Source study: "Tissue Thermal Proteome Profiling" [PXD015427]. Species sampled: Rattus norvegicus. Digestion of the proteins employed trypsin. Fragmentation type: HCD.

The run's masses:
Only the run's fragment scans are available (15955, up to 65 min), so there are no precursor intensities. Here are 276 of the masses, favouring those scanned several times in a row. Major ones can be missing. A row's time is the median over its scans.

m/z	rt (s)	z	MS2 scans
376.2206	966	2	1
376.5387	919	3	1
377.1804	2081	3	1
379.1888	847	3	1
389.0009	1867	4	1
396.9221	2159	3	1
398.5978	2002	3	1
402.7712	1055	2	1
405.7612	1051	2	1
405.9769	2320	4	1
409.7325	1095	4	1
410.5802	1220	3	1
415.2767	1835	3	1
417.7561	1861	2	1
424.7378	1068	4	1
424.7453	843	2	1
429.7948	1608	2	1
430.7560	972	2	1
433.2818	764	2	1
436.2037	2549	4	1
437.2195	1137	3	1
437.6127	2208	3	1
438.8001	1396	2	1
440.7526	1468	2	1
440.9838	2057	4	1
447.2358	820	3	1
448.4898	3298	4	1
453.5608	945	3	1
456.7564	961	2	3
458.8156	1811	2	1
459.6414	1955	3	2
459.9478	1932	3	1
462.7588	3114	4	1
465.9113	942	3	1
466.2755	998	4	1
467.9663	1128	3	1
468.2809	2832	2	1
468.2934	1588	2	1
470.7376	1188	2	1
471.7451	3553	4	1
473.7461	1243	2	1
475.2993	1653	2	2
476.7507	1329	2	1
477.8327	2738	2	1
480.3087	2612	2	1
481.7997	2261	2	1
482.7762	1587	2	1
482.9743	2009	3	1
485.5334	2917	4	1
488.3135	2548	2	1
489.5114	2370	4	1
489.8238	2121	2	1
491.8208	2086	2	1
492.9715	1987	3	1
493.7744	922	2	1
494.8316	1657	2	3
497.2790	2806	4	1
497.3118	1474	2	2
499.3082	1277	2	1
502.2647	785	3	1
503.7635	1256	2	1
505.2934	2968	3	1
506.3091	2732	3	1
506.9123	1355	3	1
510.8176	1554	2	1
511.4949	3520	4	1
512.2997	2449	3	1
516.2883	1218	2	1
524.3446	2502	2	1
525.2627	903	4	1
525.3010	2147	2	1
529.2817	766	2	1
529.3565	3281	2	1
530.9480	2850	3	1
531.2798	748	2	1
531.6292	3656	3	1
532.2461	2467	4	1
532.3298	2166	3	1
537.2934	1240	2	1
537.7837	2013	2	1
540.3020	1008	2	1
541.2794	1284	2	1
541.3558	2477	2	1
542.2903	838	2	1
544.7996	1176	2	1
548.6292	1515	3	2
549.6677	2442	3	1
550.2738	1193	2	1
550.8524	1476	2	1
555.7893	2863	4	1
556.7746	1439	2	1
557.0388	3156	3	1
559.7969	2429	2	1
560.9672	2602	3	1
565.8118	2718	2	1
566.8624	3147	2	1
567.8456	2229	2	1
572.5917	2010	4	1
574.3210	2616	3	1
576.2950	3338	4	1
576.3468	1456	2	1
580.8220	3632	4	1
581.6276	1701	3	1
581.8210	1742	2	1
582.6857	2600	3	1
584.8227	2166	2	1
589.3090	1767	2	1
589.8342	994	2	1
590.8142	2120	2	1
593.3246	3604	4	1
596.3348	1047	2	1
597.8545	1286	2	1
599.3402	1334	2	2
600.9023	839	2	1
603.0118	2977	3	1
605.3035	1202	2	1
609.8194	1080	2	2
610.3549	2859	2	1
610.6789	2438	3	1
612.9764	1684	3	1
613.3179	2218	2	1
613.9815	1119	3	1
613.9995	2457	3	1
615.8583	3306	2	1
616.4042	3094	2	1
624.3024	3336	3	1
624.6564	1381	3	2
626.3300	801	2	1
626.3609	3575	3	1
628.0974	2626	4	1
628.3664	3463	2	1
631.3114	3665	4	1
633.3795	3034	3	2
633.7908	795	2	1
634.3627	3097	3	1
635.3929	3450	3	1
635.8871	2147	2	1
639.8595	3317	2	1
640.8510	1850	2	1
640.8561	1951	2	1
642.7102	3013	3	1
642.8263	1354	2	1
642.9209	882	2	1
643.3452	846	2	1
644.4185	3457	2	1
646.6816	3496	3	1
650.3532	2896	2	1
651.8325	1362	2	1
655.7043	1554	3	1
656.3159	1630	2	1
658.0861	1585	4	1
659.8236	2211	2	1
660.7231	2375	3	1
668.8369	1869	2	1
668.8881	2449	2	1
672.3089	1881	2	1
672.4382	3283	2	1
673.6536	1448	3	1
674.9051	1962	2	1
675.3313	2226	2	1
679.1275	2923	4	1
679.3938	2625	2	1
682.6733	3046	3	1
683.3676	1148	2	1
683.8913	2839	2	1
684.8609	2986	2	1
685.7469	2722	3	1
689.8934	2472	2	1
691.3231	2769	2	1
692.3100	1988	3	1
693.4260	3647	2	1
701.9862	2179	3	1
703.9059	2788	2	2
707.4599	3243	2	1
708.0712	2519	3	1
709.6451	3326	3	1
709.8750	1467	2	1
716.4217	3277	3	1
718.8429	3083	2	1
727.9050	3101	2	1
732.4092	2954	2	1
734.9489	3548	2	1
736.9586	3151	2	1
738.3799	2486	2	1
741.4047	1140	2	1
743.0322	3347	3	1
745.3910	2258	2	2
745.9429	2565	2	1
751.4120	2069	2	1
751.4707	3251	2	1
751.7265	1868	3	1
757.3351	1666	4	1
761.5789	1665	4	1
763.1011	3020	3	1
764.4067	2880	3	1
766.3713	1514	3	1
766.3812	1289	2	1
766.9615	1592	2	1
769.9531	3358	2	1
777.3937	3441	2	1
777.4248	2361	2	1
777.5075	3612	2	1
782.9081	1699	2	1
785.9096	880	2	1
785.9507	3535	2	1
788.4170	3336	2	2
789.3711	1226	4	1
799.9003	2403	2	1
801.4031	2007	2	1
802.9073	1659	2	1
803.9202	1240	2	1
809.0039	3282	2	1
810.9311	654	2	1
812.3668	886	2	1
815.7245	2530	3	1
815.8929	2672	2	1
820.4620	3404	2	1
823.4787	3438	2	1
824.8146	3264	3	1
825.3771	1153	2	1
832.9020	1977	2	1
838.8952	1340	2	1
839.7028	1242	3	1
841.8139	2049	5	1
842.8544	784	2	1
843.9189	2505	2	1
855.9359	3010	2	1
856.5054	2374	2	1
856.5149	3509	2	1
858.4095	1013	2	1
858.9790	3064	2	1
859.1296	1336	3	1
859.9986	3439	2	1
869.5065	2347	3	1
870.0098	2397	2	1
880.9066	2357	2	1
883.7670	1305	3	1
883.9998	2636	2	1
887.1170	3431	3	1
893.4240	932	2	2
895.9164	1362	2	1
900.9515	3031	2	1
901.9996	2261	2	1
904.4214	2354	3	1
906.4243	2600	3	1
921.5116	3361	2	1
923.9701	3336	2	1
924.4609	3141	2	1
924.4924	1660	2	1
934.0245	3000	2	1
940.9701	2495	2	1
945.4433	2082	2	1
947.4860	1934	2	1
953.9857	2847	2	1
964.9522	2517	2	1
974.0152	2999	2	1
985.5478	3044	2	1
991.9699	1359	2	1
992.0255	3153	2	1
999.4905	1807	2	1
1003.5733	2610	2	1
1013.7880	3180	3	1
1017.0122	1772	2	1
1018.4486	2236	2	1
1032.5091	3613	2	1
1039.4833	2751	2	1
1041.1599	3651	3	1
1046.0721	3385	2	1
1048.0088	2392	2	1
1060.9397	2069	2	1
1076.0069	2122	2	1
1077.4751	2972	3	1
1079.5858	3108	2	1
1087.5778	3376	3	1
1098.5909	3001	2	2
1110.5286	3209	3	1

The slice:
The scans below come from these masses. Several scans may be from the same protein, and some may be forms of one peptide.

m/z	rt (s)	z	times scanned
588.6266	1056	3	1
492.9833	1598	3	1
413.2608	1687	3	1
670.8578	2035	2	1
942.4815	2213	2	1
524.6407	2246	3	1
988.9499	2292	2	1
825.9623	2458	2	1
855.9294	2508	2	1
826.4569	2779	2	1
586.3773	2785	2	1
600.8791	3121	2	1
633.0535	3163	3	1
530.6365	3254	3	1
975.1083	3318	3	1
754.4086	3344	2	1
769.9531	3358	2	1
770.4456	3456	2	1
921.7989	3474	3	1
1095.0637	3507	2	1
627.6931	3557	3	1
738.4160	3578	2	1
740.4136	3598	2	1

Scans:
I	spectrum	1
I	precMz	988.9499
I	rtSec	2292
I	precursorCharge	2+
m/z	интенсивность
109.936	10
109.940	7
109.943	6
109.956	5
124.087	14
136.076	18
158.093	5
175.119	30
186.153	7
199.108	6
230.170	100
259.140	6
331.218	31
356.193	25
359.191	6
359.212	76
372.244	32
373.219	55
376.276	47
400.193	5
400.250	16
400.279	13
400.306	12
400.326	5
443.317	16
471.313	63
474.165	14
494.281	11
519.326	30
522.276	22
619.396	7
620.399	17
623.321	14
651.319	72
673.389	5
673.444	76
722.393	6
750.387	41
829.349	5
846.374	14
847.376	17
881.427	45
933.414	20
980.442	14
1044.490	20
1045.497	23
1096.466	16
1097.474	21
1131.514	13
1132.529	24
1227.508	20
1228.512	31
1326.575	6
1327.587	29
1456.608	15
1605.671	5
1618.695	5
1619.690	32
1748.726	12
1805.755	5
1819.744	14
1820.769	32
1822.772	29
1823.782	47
Marked peaks: y1 175.119, y3 373.219, y7 846.374, y8 933.414, y9 1096.466, y10 1227.508, y11 1326.575, y13 1618.695, b1 359.212, b2 522.276, b3 651.319, b4 750.387, b5 881.427, b6 1044.490, b7 1131.514, y1-NH3 158.093, y2-NH3 259.140, y3-NH3 356.193, y7-NH3 829.349, a1 331.218, a2 494.281, a3 623.321, a4 722.393, prec-NH3^2 980.442, int PT 199.108, int PSC[Carbamidomethyl]E 474.165, imm(Y) 136.076, whole tag 230.170, b6 M+1 1045.497, y9 M+1 1097.474
Possible identities: {"[TMT6plex]-EYEVMYSPSC[Carbamidomethyl]EPTR": 0.99}
From: La ribonucleoprotein 4 (Larp4, A0A8I6ABX4)

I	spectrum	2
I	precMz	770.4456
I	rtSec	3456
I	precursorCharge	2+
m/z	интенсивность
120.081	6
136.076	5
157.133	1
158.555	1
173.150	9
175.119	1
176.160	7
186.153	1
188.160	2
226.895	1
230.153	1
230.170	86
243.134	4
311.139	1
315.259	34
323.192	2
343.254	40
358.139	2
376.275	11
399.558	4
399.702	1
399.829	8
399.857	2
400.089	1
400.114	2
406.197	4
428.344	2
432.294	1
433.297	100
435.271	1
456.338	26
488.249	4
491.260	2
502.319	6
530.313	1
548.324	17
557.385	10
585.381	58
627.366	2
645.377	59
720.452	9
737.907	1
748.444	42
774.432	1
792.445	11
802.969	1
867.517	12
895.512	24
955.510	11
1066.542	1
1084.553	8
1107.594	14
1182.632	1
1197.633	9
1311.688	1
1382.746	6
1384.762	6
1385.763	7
Marked peaks: y1 376.275, y2 433.297, y3 548.324, y4 645.377, y4^2 323.192, y5 792.445, y6 955.510, y7 1084.553, y8 1197.633, b1 343.254, b2 456.338, b3 585.381, b4 748.444, b5 895.512, b7 1107.594, y3-H2O 530.313, y4-H2O 627.366, y7-H2O 1066.542, a1 315.259, a2 428.344, a3 557.385, a4 720.452, a5 867.517, int LE 243.134, int YF 311.139, int LEY 406.197, imm(F) 120.081, imm(Y) 136.076, whole tag 230.170
Possible identities: {"[TMT6plex]-ILEYFPN[Deamidated]GK[TMT6plex]": 0.99}
From: CD48 antigen (Cd48, P10252)

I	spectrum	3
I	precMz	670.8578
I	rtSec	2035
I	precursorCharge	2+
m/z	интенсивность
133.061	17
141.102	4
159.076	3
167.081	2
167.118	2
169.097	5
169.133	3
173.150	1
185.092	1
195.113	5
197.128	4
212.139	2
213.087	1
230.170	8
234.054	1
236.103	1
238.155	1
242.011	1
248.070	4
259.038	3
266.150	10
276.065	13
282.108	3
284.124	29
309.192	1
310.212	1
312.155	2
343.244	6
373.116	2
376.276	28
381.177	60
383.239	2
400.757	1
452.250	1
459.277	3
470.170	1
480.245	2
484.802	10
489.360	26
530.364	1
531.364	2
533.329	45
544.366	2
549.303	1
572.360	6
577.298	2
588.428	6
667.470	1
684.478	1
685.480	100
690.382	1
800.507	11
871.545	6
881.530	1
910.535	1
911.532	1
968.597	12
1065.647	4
Marked peaks: y1 376.276, y2 489.360, y3 588.428, y4 685.480, y5 800.507, y5^2 400.757, y6 871.545, y7 968.597, y7^2 484.802, y8 1065.647, y8^2 533.329, b2 276.065, b3 373.116, b4 470.170, y4-H2O 667.470, a2 248.070, int PA-CO 141.102, int PP-CO 167.118, int PA 169.097, int PV-CO 169.133, int DP-CO 185.092, int PP 195.113, int PV 197.128, int DP 213.087, int PPA 266.150, int PAD 284.124, int PVI 310.212, int DPV 312.155, int PPAD 381.177, int PADPV 480.245, int PPADPV 577.298, whole tag 230.170
Possible identities: {"DC[Carbamidomethyl]PPADPVIK[TMT6plex]": 0.99}
From: Glutathione S-transferase theta-1 (Gstt1, Q01579)

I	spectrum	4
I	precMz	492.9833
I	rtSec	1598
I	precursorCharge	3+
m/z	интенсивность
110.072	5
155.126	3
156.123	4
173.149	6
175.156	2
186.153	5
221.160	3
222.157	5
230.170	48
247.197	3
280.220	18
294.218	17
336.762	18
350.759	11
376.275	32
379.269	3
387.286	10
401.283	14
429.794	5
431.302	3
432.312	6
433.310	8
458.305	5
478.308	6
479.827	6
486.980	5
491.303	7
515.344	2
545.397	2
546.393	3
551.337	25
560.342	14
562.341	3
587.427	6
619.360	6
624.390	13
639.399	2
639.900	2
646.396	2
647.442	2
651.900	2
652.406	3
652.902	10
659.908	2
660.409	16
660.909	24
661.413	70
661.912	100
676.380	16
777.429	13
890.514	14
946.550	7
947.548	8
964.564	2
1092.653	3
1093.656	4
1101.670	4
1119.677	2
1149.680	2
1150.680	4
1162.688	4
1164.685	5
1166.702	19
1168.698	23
Marked peaks: y1 376.275, y2 491.303, y3 562.341, y4 619.360, y5 676.380, y6 777.429, y7 890.514, b1 587.427, b1^2 294.218, b2^2 350.759, b3^2 401.283, b4^2 429.794, b5^2 458.305, b7 1101.670, b7^2 551.337, prec-H2O^3 486.980, whole tag 230.170
Possible identities: {"[TMT6plex]-K[TMT6plex]LTGGADK[TMT6plex]": 0.99}
From: Nuclear protein localization protein 4 homolog (Nploc4, Q9ES54)

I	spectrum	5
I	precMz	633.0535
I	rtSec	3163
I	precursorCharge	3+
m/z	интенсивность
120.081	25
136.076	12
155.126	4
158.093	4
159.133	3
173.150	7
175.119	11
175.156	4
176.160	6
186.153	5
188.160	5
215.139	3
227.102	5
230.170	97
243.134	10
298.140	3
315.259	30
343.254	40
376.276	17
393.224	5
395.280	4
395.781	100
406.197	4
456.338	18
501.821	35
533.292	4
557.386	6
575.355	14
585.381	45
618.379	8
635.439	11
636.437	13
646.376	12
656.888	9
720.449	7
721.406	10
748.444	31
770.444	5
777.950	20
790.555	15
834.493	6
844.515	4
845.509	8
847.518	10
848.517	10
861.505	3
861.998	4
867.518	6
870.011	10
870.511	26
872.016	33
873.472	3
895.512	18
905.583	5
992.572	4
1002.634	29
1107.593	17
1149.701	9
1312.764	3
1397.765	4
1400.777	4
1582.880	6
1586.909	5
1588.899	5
Against scan 2, this peptide measures about 357.26 Da heavier. Recurring here: scan 2's b1, b2, b3, b4, b5, b7 and y1. Shifted by that mass, divided by the ion's charge: that scan's y2 to 790.555 (y3 here), y3 to 905.583 (y4 here), y4 to 1002.634 (y5 here), y4^2 to 501.821 (y5^2 here), y5 to 1149.701 (y6 here).
Marked peaks: y1 376.276, y3 790.555, y3^2 395.781, y4 905.583, y5 1002.634, y5^2 501.821, y6 1149.701, y6^2 575.355, y7 1312.764, y7^2 656.888, y8^2 721.406, y9^2 777.950, b1 343.254, b2 456.338, b3 585.381, b4 748.444, b5 895.512, b6 992.572, b7 1107.593, a1 315.259, a3 557.386, a4 720.449, a5 867.518, int LE-CO 215.139, int LE 243.134, int LEY 406.197, imm(F) 120.081, imm(Y) 136.076, whole tag 230.170
Possible identities: {"[TMT6plex]-ILEYFPN[Deamidated]GK[TMT6plex]K[TMT6plex]": 0.99}
From: CD48 antigen (Cd48, P10252)

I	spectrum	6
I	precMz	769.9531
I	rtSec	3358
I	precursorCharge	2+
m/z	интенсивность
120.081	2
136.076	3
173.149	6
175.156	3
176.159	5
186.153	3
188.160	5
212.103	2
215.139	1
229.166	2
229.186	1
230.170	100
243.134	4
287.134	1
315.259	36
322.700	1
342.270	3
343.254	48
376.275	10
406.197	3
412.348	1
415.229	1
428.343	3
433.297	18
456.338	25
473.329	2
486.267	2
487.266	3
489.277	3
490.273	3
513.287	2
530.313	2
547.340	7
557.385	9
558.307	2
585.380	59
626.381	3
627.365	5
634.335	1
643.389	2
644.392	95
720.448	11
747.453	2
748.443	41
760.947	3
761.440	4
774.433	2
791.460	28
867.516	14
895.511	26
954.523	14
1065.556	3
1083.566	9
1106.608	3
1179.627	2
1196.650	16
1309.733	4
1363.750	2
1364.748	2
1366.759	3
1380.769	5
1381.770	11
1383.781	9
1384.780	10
Compared with scan 2, this peptide measures about 0.99 Da lighter. Shared peaks include scan 2's b1, b2, b3, b4, b5, y1 and y2. Moved by the same mass, divided by the ion's charge: scan 2's b7 to 1106.608, y3 to 547.340, y4 to 644.392, y4^2 to 322.700, y5 to 791.460.
Marked peaks: y1 376.275, y2 433.297, y3 547.340, y4 644.392, y4^2 322.700, y5 791.460, y6 954.523, y7 1083.566, y8 1196.650, b1 343.254, b2 456.338, b3 585.380, b4 748.443, b5 895.511, b7 1106.608, y3-NH3 530.313, y4-H2O 626.381, y4-NH3 627.365, y5-NH3 774.433, y7-H2O 1065.556, y8-NH3 1179.627, a1 315.259, a2 428.343, a3 557.385, a4 720.448, a5 867.516, prec-H2O^2 760.947, prec-NH3^2 761.440, int PN 212.103, int LE-CO 215.139, int LE 243.134, int LEY 406.197, imm(F) 120.081, imm(Y) 136.076, whole tag 230.170
Possible identities: {"[TMT6plex]-ILEYFPNGK[TMT6plex]": 0.99}
From: CD48 antigen (Cd48, P10252)

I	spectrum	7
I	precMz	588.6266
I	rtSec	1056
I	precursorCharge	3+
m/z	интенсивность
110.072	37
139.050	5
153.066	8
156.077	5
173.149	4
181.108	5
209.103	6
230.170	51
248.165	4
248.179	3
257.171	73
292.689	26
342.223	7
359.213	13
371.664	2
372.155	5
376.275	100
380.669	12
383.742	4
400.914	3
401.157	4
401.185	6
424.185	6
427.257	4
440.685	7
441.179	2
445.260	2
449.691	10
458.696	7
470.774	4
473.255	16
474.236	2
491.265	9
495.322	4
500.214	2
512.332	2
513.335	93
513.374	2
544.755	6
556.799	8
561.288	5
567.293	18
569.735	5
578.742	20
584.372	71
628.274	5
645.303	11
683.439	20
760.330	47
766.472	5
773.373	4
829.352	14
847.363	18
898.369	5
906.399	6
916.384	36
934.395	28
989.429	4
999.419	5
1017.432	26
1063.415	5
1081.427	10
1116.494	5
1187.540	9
Marked peaks: y1 376.275, y2 513.335, y2^2 257.171, y3 584.372, y3^2 292.689, y4 683.439, y4^2 342.223, b1 359.213, b2 473.255, b4 645.303, b5 760.330, b6 847.363, b7 934.395, b8 1081.427, y2-H2O 495.322, y5-CH4SO 766.472, b4-NH3 628.274, b6-H2O 829.352, b7-H2O 916.384, b8-CH4SO 1017.432, b8-H2O 1063.415, b9-CH4SO 1116.494, b10-CH4SO 1187.540, a2 445.260, a7 906.399, prec-CH4SO^3 567.293, int AH-CO 181.108, int AH 209.103, imm(H) 110.072, whole tag 230.170
Possible identities: {"[TMT6plex]-ENN[Deamidated]GDSSM[Oxidation]VAHK[TMT6plex]": 0.90}
From: Protein phosphatase 1E (Ppm1e, Q80Z30)

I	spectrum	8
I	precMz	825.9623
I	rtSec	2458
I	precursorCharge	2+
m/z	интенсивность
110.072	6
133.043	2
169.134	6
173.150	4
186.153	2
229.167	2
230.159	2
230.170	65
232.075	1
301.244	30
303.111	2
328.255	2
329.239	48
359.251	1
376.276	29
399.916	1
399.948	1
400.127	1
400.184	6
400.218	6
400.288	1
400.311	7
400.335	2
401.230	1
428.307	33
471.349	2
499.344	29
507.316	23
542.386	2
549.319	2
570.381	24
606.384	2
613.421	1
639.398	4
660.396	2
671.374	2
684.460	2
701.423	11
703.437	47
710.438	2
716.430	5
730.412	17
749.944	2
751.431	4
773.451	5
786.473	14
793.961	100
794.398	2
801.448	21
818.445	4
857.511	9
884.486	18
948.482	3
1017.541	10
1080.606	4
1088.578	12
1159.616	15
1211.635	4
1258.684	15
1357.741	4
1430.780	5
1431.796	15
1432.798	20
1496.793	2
Marked peaks: y1 376.276, y2 507.316, y3 606.384, y4 703.437, b1 329.239, b2 428.307, b3 499.344, b4 570.381, b5 730.412, b6 801.448, b7 948.482, y1-NH3 359.251, y5-CH4SO 786.473, y6-CH4SO 857.511, y7-CH4SO 1017.541, y8-CH4SO 1088.578, y9-CH4SO 1159.616, y10-CH4SO 1258.684, b7-CH4SO 884.486, b9-CH4SO 1080.606, a1 301.244, a2 400.311, a3 471.349, a4 542.386, a6 773.451, prec-CH4SO^2 793.961, int AC[Carbamidomethyl] 232.075, int AAC[Carbamidomethyl] 303.111, imm(C(cam)) 133.043, whole tag 230.170
Possible identities: {"[TMT6plex]-VVAAC[Carbamidomethyl]AM[Oxidation]PVMK[TMT6plex]": 0.99}
From: NADH-ubiquinone oxidoreductase 75 kDa subunit, mitochondrial (Ndufs1, Q66HF1)

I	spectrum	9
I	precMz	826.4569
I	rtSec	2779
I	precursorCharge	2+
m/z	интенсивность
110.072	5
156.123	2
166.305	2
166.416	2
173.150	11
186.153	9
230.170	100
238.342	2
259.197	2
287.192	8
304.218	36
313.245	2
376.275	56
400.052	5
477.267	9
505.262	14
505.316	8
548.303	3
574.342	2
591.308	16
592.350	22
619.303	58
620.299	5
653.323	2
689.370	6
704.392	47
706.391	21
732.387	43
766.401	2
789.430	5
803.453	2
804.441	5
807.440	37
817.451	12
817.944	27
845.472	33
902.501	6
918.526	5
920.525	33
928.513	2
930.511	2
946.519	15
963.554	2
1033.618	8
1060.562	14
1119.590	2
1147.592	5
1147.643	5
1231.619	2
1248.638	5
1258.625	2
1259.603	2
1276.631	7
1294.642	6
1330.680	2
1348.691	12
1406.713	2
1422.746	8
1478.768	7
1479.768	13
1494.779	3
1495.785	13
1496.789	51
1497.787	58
Marked peaks: y1 376.275, y2 505.316, y3 592.350, y4 706.391, y5 807.440, y6 920.525, y7 1033.618, y8 1147.643, b1 287.192, b2 505.262, b3 619.303, b4 732.387, b5 845.472, b6 946.519, b7 1060.562, b8 1147.592, b9 1276.631, y3-H2O 574.342, y4-NH3 689.370, y5-H2O 789.430, y9-NH3 1348.691, b6-H2O 928.513, b9-H2O 1258.625, b9-NH3 1259.603, a1 259.197, a2 477.267, a3 591.308, a4 704.392, a6 918.526, a9 1248.638, prec-H2O^2 817.451, prec-NH3^2 817.944, whole tag 230.170
Possible identities: {"[TMT6plex]-GW[Dioxidation]NILTNSEK[TMT6plex]": 0.90}
From: NADH-ubiquinone oxidoreductase 75 kDa subunit, mitochondrial (Ndufs1, Q66HF1)

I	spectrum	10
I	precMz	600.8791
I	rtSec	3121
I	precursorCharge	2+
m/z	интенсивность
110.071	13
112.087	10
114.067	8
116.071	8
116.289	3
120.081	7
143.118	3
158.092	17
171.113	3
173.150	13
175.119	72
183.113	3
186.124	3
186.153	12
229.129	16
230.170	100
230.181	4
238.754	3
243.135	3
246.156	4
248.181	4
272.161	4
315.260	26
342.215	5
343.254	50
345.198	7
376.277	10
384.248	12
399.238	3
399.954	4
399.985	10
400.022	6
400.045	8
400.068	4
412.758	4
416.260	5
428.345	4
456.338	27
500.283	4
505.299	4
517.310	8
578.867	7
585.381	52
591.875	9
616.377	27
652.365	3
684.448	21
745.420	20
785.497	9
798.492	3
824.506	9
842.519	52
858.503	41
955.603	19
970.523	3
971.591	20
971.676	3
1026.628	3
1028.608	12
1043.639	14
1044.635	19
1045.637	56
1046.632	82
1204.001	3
Marked peaks: y1 175.119, y2 246.156, y4 416.260, y5 517.310, y6 616.377, y7 745.420, y8 858.503, b1 343.254, b2 456.338, b3 585.381, b4 684.448, b5 785.497, b6 842.519, b7 955.603, y1-NH3 158.092, y2-NH3 229.129, y3-NH3 342.215, y4-NH3 399.238, y5-NH3 500.283, b6-H2O 824.506, a1 315.260, a2 428.345, prec-H2O^2 591.875, int GL-CO 143.118, int GL 171.113, int IE 243.135, int TGL 272.161, imm(R-NH3) 112.087, whole tag 230.170
Possible identities: {"[TMT6plex]-LIEVTGLAR": 0.99}
From: Zinc fingers and homeoboxes protein 2 (Zhx2, Q80VX4)

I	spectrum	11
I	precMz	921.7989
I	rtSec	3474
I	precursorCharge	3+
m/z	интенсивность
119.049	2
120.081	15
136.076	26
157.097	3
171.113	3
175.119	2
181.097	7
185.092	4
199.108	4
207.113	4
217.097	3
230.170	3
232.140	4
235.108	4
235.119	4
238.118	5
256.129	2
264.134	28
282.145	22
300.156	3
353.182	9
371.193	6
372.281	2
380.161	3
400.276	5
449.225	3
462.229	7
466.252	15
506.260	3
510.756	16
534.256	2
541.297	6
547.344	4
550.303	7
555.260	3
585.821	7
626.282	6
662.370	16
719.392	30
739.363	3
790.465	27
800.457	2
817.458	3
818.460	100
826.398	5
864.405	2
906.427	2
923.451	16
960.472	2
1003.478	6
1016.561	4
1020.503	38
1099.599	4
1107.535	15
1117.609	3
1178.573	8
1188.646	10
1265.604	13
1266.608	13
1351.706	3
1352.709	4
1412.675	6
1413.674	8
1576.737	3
Marked peaks: y1 175.119, y2 232.140, y4 466.252, y5 626.282, y6 739.363, y7 826.398, y8 923.451, y8^2 462.229, y9 1020.503, y9^2 510.756, y10 1107.535, y11 1178.573, y12 1265.604, y13 1412.675, b2 400.276, b3 547.344, b4 662.370, b5 719.392, b6 818.460, b8 1016.561, b9 1117.609, b10 1188.646, b11 1351.706, y4-NH3 449.225, y8-NH3 906.427, y9-NH3 1003.478, b6-H2O 800.457, b9-H2O 1099.599, a2 372.281, a6 790.465, int GV 157.097, int PT-CO 171.113, int PT-H2O 181.097, int SP 185.092, int PT 199.108, int AY-CO 207.113, int AY 235.108, int PH 235.119, int ASP-H2O 238.118, int ASP 256.129, int SPP-H2O 264.134, int SPP 282.145, int PTT 300.156, int ASPP 353.182, int PTTA 371.193, int PTTAY 534.256, int PPSLC[Carbamidomethyl] 555.260, imm(F) 120.081, imm(Y) 136.076, whole tag 230.170, y12 M+1 1266.608, b11 M+1 1352.709, y13 M+1 1413.674
Possible identities: {"[TMT6plex]-GLFDGVPTTAYFSASPPSLC[Carbamidomethyl]PHGR": 0.99}
From: spleen exonuclease (Pld4, A6KBW2)

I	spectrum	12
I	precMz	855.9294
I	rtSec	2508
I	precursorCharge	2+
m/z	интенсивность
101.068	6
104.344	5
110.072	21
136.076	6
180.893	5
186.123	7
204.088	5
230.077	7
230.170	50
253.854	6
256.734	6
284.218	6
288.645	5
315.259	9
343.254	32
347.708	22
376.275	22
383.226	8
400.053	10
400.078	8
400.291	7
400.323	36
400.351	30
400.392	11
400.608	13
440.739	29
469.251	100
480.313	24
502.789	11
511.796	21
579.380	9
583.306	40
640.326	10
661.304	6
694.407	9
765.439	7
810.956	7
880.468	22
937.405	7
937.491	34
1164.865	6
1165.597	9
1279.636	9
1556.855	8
Marked peaks: b1 343.254, b2 480.313, b3 579.380, b4 694.407, b5 765.439, b6 880.468, b7 937.491, b7^2 469.251, b9 1165.597, b9^2 583.306, b10 1279.636, b10^2 640.326, a1 315.259, int DN 230.077, imm(H) 110.072, whole tag 230.170
Possible identities: {"[TMT6plex]-IHVDAN[Deamidated]GIDNVENA": 0.99}
From: Glycerophosphocholine phosphodiesterase GPCPD1 (Gpcpd1, Q80VJ4)

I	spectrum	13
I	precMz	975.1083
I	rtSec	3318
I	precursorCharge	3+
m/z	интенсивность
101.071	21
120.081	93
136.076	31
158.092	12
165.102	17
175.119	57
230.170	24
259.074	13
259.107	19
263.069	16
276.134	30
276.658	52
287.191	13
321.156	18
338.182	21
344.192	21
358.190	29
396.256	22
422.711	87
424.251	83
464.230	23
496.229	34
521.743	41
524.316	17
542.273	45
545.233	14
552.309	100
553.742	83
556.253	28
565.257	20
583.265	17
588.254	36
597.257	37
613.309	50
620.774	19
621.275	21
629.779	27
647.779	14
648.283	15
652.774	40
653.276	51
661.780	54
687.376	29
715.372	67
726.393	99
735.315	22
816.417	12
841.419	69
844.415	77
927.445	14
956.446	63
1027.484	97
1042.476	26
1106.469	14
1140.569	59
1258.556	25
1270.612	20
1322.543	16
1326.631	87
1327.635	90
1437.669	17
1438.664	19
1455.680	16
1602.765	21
Marked peaks: y1 175.119, y2 338.182, y4 542.273, y5 613.309, y6 726.393, y7 841.419, y8 956.446, y9 1027.484, y10 1140.569, y12 1326.631, b1 287.191, b2 424.251, b3 552.309, b3^2 276.658, b4 715.372, b4^2 358.190, b5 844.415, b5^2 422.711, b6^2 496.229, b7 1106.469, b7^2 553.742, b8^2 597.257, b9 1322.543, b9^2 661.780, b10^2 735.315, y1-NH3 158.092, y2-NH3 321.156, y13-NH3 1437.669, b7-CH4SO 1042.476, b7-NH3^2 545.233, b8-H2O^2 588.254, b9-CH4SO 1258.556, b9-H2O^2 652.774, a2 396.256, a3 524.316, a4 687.376, a5 816.417, int M[Oxidation]D 263.069, int FQ 276.134, imm(Q) 101.071, imm(F) 120.081, imm(Y) 136.076, whole tag 230.170, b9-H2O^2 M+1 653.276, y12 M+1 1327.635, y13-NH3 M+1 1438.664
Possible identities: {"[TMT6plex]-GHQYEM[Oxidation]DSEFQGELADDLAGFYR": 0.99}
From: Aminopeptidase N (Anpep, P15684)

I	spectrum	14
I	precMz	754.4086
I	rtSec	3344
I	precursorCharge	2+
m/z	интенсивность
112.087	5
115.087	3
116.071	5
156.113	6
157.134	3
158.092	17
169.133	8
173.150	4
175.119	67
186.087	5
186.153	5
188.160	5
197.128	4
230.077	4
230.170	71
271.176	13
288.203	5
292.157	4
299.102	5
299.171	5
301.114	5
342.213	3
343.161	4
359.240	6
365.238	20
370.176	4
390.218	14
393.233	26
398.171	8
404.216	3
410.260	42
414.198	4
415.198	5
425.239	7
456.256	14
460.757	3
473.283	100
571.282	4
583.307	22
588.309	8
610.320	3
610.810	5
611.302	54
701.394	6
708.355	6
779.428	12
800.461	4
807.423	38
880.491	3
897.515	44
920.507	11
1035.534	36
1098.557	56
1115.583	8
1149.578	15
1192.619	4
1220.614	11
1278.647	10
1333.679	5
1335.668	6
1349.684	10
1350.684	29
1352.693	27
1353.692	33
Marked peaks: y1 175.119, y2 288.203, y3 359.240, y4 473.283, y5 588.309, y6 701.394, y7 800.461, y8 897.515, y9 1115.583, b1 393.233, b2 611.302, b3 708.355, b4 807.423, b5 920.507, b6 1035.534, b7 1149.578, b8 1220.614, y1-NH3 158.092, y2-NH3 271.176, y3-NH3 342.213, y4-NH3 456.256, y5-NH3 571.282, y8-NH3 880.491, y9-NH3 1098.557, a1 365.238, a2 583.307, a4 779.428, a8 1192.619, int PV-CO 169.133, int NA 186.087, int PV 197.128, int DN 230.077, int NAL 299.171, int DNA 301.114, int LDN 343.161, int LDNA 414.198, int W[Dioxidation]PV 415.198, int PVLD 425.239, int PVLDNA 610.320, imm(R-NH3) 112.087, whole tag 230.170
Possible identities: {"[TMT6plex]-YW[Dioxidation]PVLDNALR": 0.90}
From: spleen exonuclease (Pld4, A6KBW2)

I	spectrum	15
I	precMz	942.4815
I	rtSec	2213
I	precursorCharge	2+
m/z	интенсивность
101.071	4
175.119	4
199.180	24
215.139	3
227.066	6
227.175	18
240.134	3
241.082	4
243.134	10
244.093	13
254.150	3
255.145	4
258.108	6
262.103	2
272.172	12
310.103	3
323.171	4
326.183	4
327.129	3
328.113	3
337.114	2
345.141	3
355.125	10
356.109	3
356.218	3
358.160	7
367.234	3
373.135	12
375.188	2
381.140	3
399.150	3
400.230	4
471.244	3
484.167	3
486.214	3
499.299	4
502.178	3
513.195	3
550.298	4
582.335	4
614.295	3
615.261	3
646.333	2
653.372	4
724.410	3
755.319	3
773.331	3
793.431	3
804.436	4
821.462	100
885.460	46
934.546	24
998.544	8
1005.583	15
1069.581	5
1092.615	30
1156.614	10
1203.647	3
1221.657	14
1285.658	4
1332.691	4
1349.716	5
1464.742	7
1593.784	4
Marked peaks: y1 175.119, y2 272.172, y3 400.230, y4 499.299, y5 646.333, y8 885.460, y9 998.544, y10 1069.581, y11 1156.614, y12 1285.658, b2 227.175, b3 356.218, b4 471.244, y2-NH3 255.145, y5-CH4SO 582.335, y6-CH4SO 653.372, y7-CH4SO 724.410, y8-CH4SO 821.462, y9-CH4SO 934.546, y10-CH4SO 1005.583, y11-CH4SO 1092.615, y12-CH4SO 1221.657, y13-CH4SO 1349.716, y14-CH4SO 1464.742, y15-CH4SO 1593.784, a2 199.180, int PAA 240.134, int QES-H2O 327.129, int QES 345.141, int EDQ-H2O 355.125, int LED 358.160, int EDQ 373.135, int EDQE 502.178, int PAAM[Oxidation]VQ 614.295, imm(Q) 101.071
Possible identities: {"ILEDQESALPAAM[Oxidation]VQPR": 0.99}
From: 6-phosphogluconolactonase (Pgls, P85971)

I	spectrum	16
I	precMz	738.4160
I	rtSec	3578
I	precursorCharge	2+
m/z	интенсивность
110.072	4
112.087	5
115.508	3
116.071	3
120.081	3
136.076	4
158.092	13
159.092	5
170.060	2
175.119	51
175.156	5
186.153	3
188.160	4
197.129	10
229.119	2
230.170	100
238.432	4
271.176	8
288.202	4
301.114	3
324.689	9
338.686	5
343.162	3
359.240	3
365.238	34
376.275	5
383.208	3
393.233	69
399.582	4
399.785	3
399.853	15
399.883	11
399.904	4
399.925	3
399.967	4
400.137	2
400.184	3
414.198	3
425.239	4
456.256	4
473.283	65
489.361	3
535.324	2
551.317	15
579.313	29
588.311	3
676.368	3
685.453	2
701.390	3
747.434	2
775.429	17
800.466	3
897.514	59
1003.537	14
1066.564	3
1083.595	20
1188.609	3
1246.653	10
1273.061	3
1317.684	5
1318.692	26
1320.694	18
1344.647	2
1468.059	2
Relative to scan 14, this peptide measures about 31.99 Da lighter. Shared peaks include that scan's y1, y2, y3, y4, y5, y6, y7 and y8. Moved by the same mass: scan 14's b2 to 579.313, b3 to 676.368, b4 to 775.429, b6 to 1003.537, y9 to 1083.595.
Marked peaks: y1 175.119, y2 288.202, y3 359.240, y4 473.283, y5 588.311, y6 701.390, y7 800.466, y8 897.514, y9 1083.595, b1 393.233, b2 579.313, b3 676.368, b4 775.429, b6 1003.537, y1-NH3 158.092, y2-NH3 271.176, y4-NH3 456.256, y9-NH3 1066.564, a1 365.238, a2 551.317, a4 747.434, int PV 197.129, int LD 229.119, int DNA 301.114, int LDN 343.162, int WPV 383.208, int LDNA 414.198, int PVLD 425.239, imm(R-NH3) 112.087, imm(Y) 136.076, imm(W) 159.092, whole tag 230.170
Possible identities: {"[TMT6plex]-YWPVLDNALR": 0.99}
From: spleen exonuclease (Pld4, A6KBW2)

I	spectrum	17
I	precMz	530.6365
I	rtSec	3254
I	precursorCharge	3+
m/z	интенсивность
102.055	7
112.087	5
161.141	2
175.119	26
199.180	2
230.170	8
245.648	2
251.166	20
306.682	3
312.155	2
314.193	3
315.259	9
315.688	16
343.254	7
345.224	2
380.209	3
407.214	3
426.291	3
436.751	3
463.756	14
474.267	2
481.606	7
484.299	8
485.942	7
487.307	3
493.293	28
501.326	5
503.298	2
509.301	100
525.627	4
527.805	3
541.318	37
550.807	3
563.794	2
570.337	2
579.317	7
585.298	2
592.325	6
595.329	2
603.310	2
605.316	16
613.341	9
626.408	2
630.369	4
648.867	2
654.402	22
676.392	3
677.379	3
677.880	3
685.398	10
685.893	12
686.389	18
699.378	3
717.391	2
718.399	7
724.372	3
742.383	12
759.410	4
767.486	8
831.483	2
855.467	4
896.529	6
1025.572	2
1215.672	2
Marked peaks: y1 175.119, y4 501.326, y4^2 251.166, y5 630.369, y5^2 315.688, y6 759.410, y6^2 380.209, y7^2 436.751, y8^2 493.293, y9^2 550.807, b1 343.254, b3 605.316, b4 718.399, b5 831.483, y2-NH3 314.193, y3-H2O 426.291, y4-NH3 484.299, y5-NH3 613.341, y5-H2O^2 306.682, y6-NH3 742.383, y7-NH3 855.467, b3-CH4SO 541.318, b4-CH4SO 654.402, b5-CH4SO 767.486, b6-CH4SO 896.529, b7-CH4SO 1025.572, a1 315.259, prec-CH4SO^3 509.301, imm(E) 102.055, imm(R-NH3) 112.087, whole tag 230.170
Possible identities: {"[TMT6plex]-LM[Oxidation]DLLEEGLRR": 0.99}
From: Arginine--tRNA ligase, cytoplasmic (Rars1, P40329)

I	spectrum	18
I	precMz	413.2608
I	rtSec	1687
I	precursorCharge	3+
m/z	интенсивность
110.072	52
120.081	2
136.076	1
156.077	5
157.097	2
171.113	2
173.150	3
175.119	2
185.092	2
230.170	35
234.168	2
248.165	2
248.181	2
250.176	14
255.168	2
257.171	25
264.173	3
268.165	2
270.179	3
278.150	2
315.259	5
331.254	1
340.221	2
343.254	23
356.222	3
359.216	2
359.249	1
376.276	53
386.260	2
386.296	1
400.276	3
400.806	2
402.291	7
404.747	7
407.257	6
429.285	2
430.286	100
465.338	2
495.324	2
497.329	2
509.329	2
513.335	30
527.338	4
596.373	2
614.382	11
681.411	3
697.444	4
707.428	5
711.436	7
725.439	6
Marked peaks: y1 376.276, y2 513.335, y2^2 257.171, y3 614.382, y4 711.436, y4^2 356.222, y5^2 404.747, b1 343.254, b2 430.286, b3 527.338, b5 725.439, y1-NH3 359.249, y2-H2O 495.324, y3-H2O 596.373, b3-H2O 509.329, b5-H2O 707.428, a1 315.259, a2 402.291, a5 697.444, prec-H2O^3 407.257, int SP-CO 157.097, int SP 185.092, imm(H) 110.072, whole tag 230.170
Possible identities: {"[TMT6plex]-LSPPTHK[TMT6plex]": 0.99}
From: G6F-LY6G6D fusion protein (g6g-ly6g6d, A0A1L6ZA32)

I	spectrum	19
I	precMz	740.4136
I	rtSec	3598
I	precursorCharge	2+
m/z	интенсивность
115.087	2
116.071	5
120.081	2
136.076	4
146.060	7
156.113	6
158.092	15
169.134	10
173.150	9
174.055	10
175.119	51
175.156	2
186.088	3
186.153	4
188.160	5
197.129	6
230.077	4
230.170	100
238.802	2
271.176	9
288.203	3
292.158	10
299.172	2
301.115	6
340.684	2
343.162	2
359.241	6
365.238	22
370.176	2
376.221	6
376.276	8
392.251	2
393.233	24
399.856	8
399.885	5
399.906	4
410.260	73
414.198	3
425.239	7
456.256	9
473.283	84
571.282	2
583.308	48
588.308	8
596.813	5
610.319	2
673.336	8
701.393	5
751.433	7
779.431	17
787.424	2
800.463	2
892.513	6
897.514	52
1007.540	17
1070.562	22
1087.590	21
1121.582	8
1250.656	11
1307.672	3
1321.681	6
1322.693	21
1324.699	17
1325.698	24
Relative to scan 16, this peptide measures about 4.00 Da heavier. Recurring here: scan 16's y1, y2, y3, y4, y5, y6, y7 and y8. Shifted by that mass: scan 16's b2 to 583.308, b4 to 779.431, b6 to 1007.540, y9 to 1087.590.
Marked peaks: y1 175.119, y2 288.203, y3 359.241, y4 473.283, y5 588.308, y6 701.393, y7 800.463, y8 897.514, y9 1087.590, b1 393.233, b2 583.308, b4 779.431, b5 892.513, b6 1007.540, b7 1121.582, y1-NH3 158.092, y2-NH3 271.176, y4-NH3 456.256, y5-NH3 571.282, y9-NH3 1070.562, a1 365.238, a4 751.433, int PV-CO 169.134, int NA 186.088, int PV 197.129, int DN 230.077, int NAL 299.172, int DNA 301.115, int LDN 343.162, int LDNA 414.198, int PVLD 425.239, int PVLDNA 610.319, imm(Y) 136.076, whole tag 230.170
Possible identities: {"[TMT6plex]-YW[Trp->Kynurenin]PVLDNALR": 0.90}
From: spleen exonuclease (Pld4, A6KBW2)

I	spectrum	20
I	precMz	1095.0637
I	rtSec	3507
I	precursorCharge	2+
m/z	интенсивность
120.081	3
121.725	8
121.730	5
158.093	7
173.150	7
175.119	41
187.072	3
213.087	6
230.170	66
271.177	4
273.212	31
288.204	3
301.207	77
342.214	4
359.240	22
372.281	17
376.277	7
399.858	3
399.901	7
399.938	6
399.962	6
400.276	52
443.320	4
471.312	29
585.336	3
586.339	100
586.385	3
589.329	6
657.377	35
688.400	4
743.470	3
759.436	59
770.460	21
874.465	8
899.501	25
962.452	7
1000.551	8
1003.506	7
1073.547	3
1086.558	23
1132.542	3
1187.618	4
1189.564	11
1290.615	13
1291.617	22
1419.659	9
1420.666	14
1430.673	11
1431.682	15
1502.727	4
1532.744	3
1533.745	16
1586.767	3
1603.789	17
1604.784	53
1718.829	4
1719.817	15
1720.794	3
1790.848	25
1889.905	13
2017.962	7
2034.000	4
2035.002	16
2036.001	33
Marked peaks: y1 175.119, y2 288.204, y3 359.240, y5 589.329, y6 688.400, y7 759.436, y8 874.465, y9 1003.506, y10 1132.542, y11 1189.564, y12 1290.615, y13 1419.659, y14 1532.744, y15 1603.789, b1 301.207, b2 400.276, b3 471.312, b4 586.339, b5 657.377, b6 770.460, b7 899.501, b8 1000.551, b12 1430.673, y1-NH3 158.093, y2-NH3 271.177, y3-NH3 342.214, y15-NH3 1586.767, a1 273.212, a2 372.281, a3 443.320, int AD 187.072, whole tag 230.170, y13 M+1 1420.666, b12 M+1 1431.682
Possible identities: {"[TMT6plex]-AVADALETGEEDAVTEALR": 0.99}
From: Chaperone Ric-8A (Ric8a, Q80ZG1)

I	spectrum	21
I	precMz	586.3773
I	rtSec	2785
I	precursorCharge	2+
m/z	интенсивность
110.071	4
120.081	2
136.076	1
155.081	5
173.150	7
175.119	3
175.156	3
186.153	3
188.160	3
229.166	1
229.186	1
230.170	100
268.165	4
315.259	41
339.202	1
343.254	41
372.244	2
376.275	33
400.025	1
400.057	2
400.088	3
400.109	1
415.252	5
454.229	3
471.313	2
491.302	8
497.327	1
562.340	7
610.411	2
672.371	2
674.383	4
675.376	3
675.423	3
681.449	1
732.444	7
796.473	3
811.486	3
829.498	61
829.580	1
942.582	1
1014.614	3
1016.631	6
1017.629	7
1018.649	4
Marked peaks: y1 376.275, y2 491.302, y3 562.340, y4 675.423, y5 732.444, y6 829.498, y6^2 415.252, b1 343.254, b3 497.327, b4 610.411, b5 681.449, b6 796.473, y6-H2O 811.486, a1 315.259, int PG 155.081, int PGL 268.165, int PGLA 339.202, int PGLAD 454.229, whole tag 230.170
Possible identities: {"[TMT6plex]-IPGLADK[TMT6plex]": 0.99}
From: Cytochrome P450 2D1 (Cyp2d1, P10633) (or a close relative)

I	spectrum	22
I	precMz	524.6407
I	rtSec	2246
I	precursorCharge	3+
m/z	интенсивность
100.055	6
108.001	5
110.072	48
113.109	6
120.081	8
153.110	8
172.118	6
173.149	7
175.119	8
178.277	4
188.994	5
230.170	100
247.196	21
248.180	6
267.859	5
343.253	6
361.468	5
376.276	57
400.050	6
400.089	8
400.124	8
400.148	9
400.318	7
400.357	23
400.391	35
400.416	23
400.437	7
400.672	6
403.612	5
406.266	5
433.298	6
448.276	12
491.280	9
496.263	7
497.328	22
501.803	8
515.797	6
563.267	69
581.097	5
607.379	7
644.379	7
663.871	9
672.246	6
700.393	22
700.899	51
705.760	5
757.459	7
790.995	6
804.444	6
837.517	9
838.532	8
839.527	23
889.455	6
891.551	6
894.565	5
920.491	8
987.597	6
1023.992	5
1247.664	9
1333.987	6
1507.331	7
Marked peaks: -
Possible identities: unknown

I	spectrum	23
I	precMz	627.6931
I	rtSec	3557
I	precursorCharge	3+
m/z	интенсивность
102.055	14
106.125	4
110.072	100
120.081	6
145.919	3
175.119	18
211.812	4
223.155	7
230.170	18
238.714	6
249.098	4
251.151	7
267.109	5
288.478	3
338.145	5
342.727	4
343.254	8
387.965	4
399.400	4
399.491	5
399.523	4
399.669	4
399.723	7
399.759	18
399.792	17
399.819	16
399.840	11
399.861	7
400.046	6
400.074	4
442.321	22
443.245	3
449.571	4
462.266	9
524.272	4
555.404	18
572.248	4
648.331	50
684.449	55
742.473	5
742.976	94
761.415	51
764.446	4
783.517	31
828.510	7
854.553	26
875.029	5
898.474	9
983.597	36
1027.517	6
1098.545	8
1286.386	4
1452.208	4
Marked peaks: y1 175.119, y4 462.266, y6 648.331, y7 761.415, y8 898.474, y9 1027.517, y10 1098.545, b1 343.254, b2 442.321, b3 555.404, b4 684.449, b5 783.517, b6 854.553, b7 983.597, int HL-CO 223.155, int HL 251.151, int Q[Deamidated]H 267.109, int AQ[Deamidated]H 338.145, imm(E) 102.055, imm(H) 110.072, whole tag 230.170
Possible identities: {"[TMT6plex]-LVLEVAQ[Deamidated]HLGESTVR": 0.99}
From: ATP synthase F(1) complex catalytic subunit beta, mitochondrial (Atp5f1b, P10719)

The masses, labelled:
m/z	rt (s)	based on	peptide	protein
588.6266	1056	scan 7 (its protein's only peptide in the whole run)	[TMT6plex]-ENN[Deamidated]GDSSM[Oxidation]VAHK[TMT6plex]	Ppm1e (rests on one peptide)
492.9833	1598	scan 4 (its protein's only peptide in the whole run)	[TMT6plex]-K[TMT6plex]LTGGADK[TMT6plex]	Nploc4 (rests on one peptide)
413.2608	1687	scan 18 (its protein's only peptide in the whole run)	[TMT6plex]-LSPPTHK[TMT6plex]	g6g-ly6g6d (rests on one peptide)
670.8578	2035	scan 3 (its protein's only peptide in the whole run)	DC[Carbamidomethyl]PPADPVIK[TMT6plex]	Gstt1 (rests on one peptide)
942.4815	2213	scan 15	ILEDQESALPAAM[Oxidation]VQPR	Pgls
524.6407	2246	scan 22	not assigned	-
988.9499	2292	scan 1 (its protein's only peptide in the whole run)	[TMT6plex]-EYEVMYSPSC[Carbamidomethyl]EPTR	Larp4 (rests on one peptide)
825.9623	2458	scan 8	[TMT6plex]-VVAAC[Carbamidomethyl]AM[Oxidation]PVMK[TMT6plex]	Ndufs1
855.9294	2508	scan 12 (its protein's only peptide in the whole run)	[TMT6plex]-IHVDAN[Deamidated]GIDNVENA	Gpcpd1 (rests on one peptide)
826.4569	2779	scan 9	[TMT6plex]-GW[Dioxidation]NILTNSEK[TMT6plex]	Ndufs1
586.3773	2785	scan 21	[TMT6plex]-IPGLADK[TMT6plex]	Cyp2d1 (or a close relative)
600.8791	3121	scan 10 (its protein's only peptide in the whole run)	[TMT6plex]-LIEVTGLAR	Zhx2 (rests on one peptide)
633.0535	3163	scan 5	[TMT6plex]-ILEYFPN[Deamidated]GK[TMT6plex]K[TMT6plex]	Cd48
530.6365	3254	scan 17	[TMT6plex]-LM[Oxidation]DLLEEGLRR	Rars1
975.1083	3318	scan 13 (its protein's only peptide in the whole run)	[TMT6plex]-GHQYEM[Oxidation]DSEFQGELADDLAGFYR	Anpep (rests on one peptide)
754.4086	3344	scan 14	[TMT6plex]-YW[Dioxidation]PVLDNALR	Pld4
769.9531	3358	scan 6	[TMT6plex]-ILEYFPNGK[TMT6plex]	Cd48
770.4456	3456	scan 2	[TMT6plex]-ILEYFPN[Deamidated]GK[TMT6plex]	Cd48
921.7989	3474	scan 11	[TMT6plex]-GLFDGVPTTAYFSASPPSLC[Carbamidomethyl]PHGR	Pld4
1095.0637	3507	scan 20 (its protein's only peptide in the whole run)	[TMT6plex]-AVADALETGEEDAVTEALR	Ric8a (rests on one peptide)
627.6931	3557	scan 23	[TMT6plex]-LVLEVAQ[Deamidated]HLGESTVR	Atp5f1b
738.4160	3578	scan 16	[TMT6plex]-YWPVLDNALR	Pld4
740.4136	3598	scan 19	[TMT6plex]-YW[Trp->Kynurenin]PVLDNALR	Pld4

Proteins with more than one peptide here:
- Scans 2, 5 and 6: 2 peptides of CD48 antigen (Cd48, P10252). These scans cover residues 64-73 of its 240 residues.
- Scans 8 and 9: 2 peptides of NADH-ubiquinone oxidoreductase 75 kDa subunit, mitochondrial (Ndufs1, Q66HF1). These scans cover residues 88-108 of its 727 residues.
- Scans 11, 14, 16 and 19: 2 peptides of spleen exonuclease (Pld4, A6KBW2). These scans cover residues 318-341 and 378-387 of its 529 residues.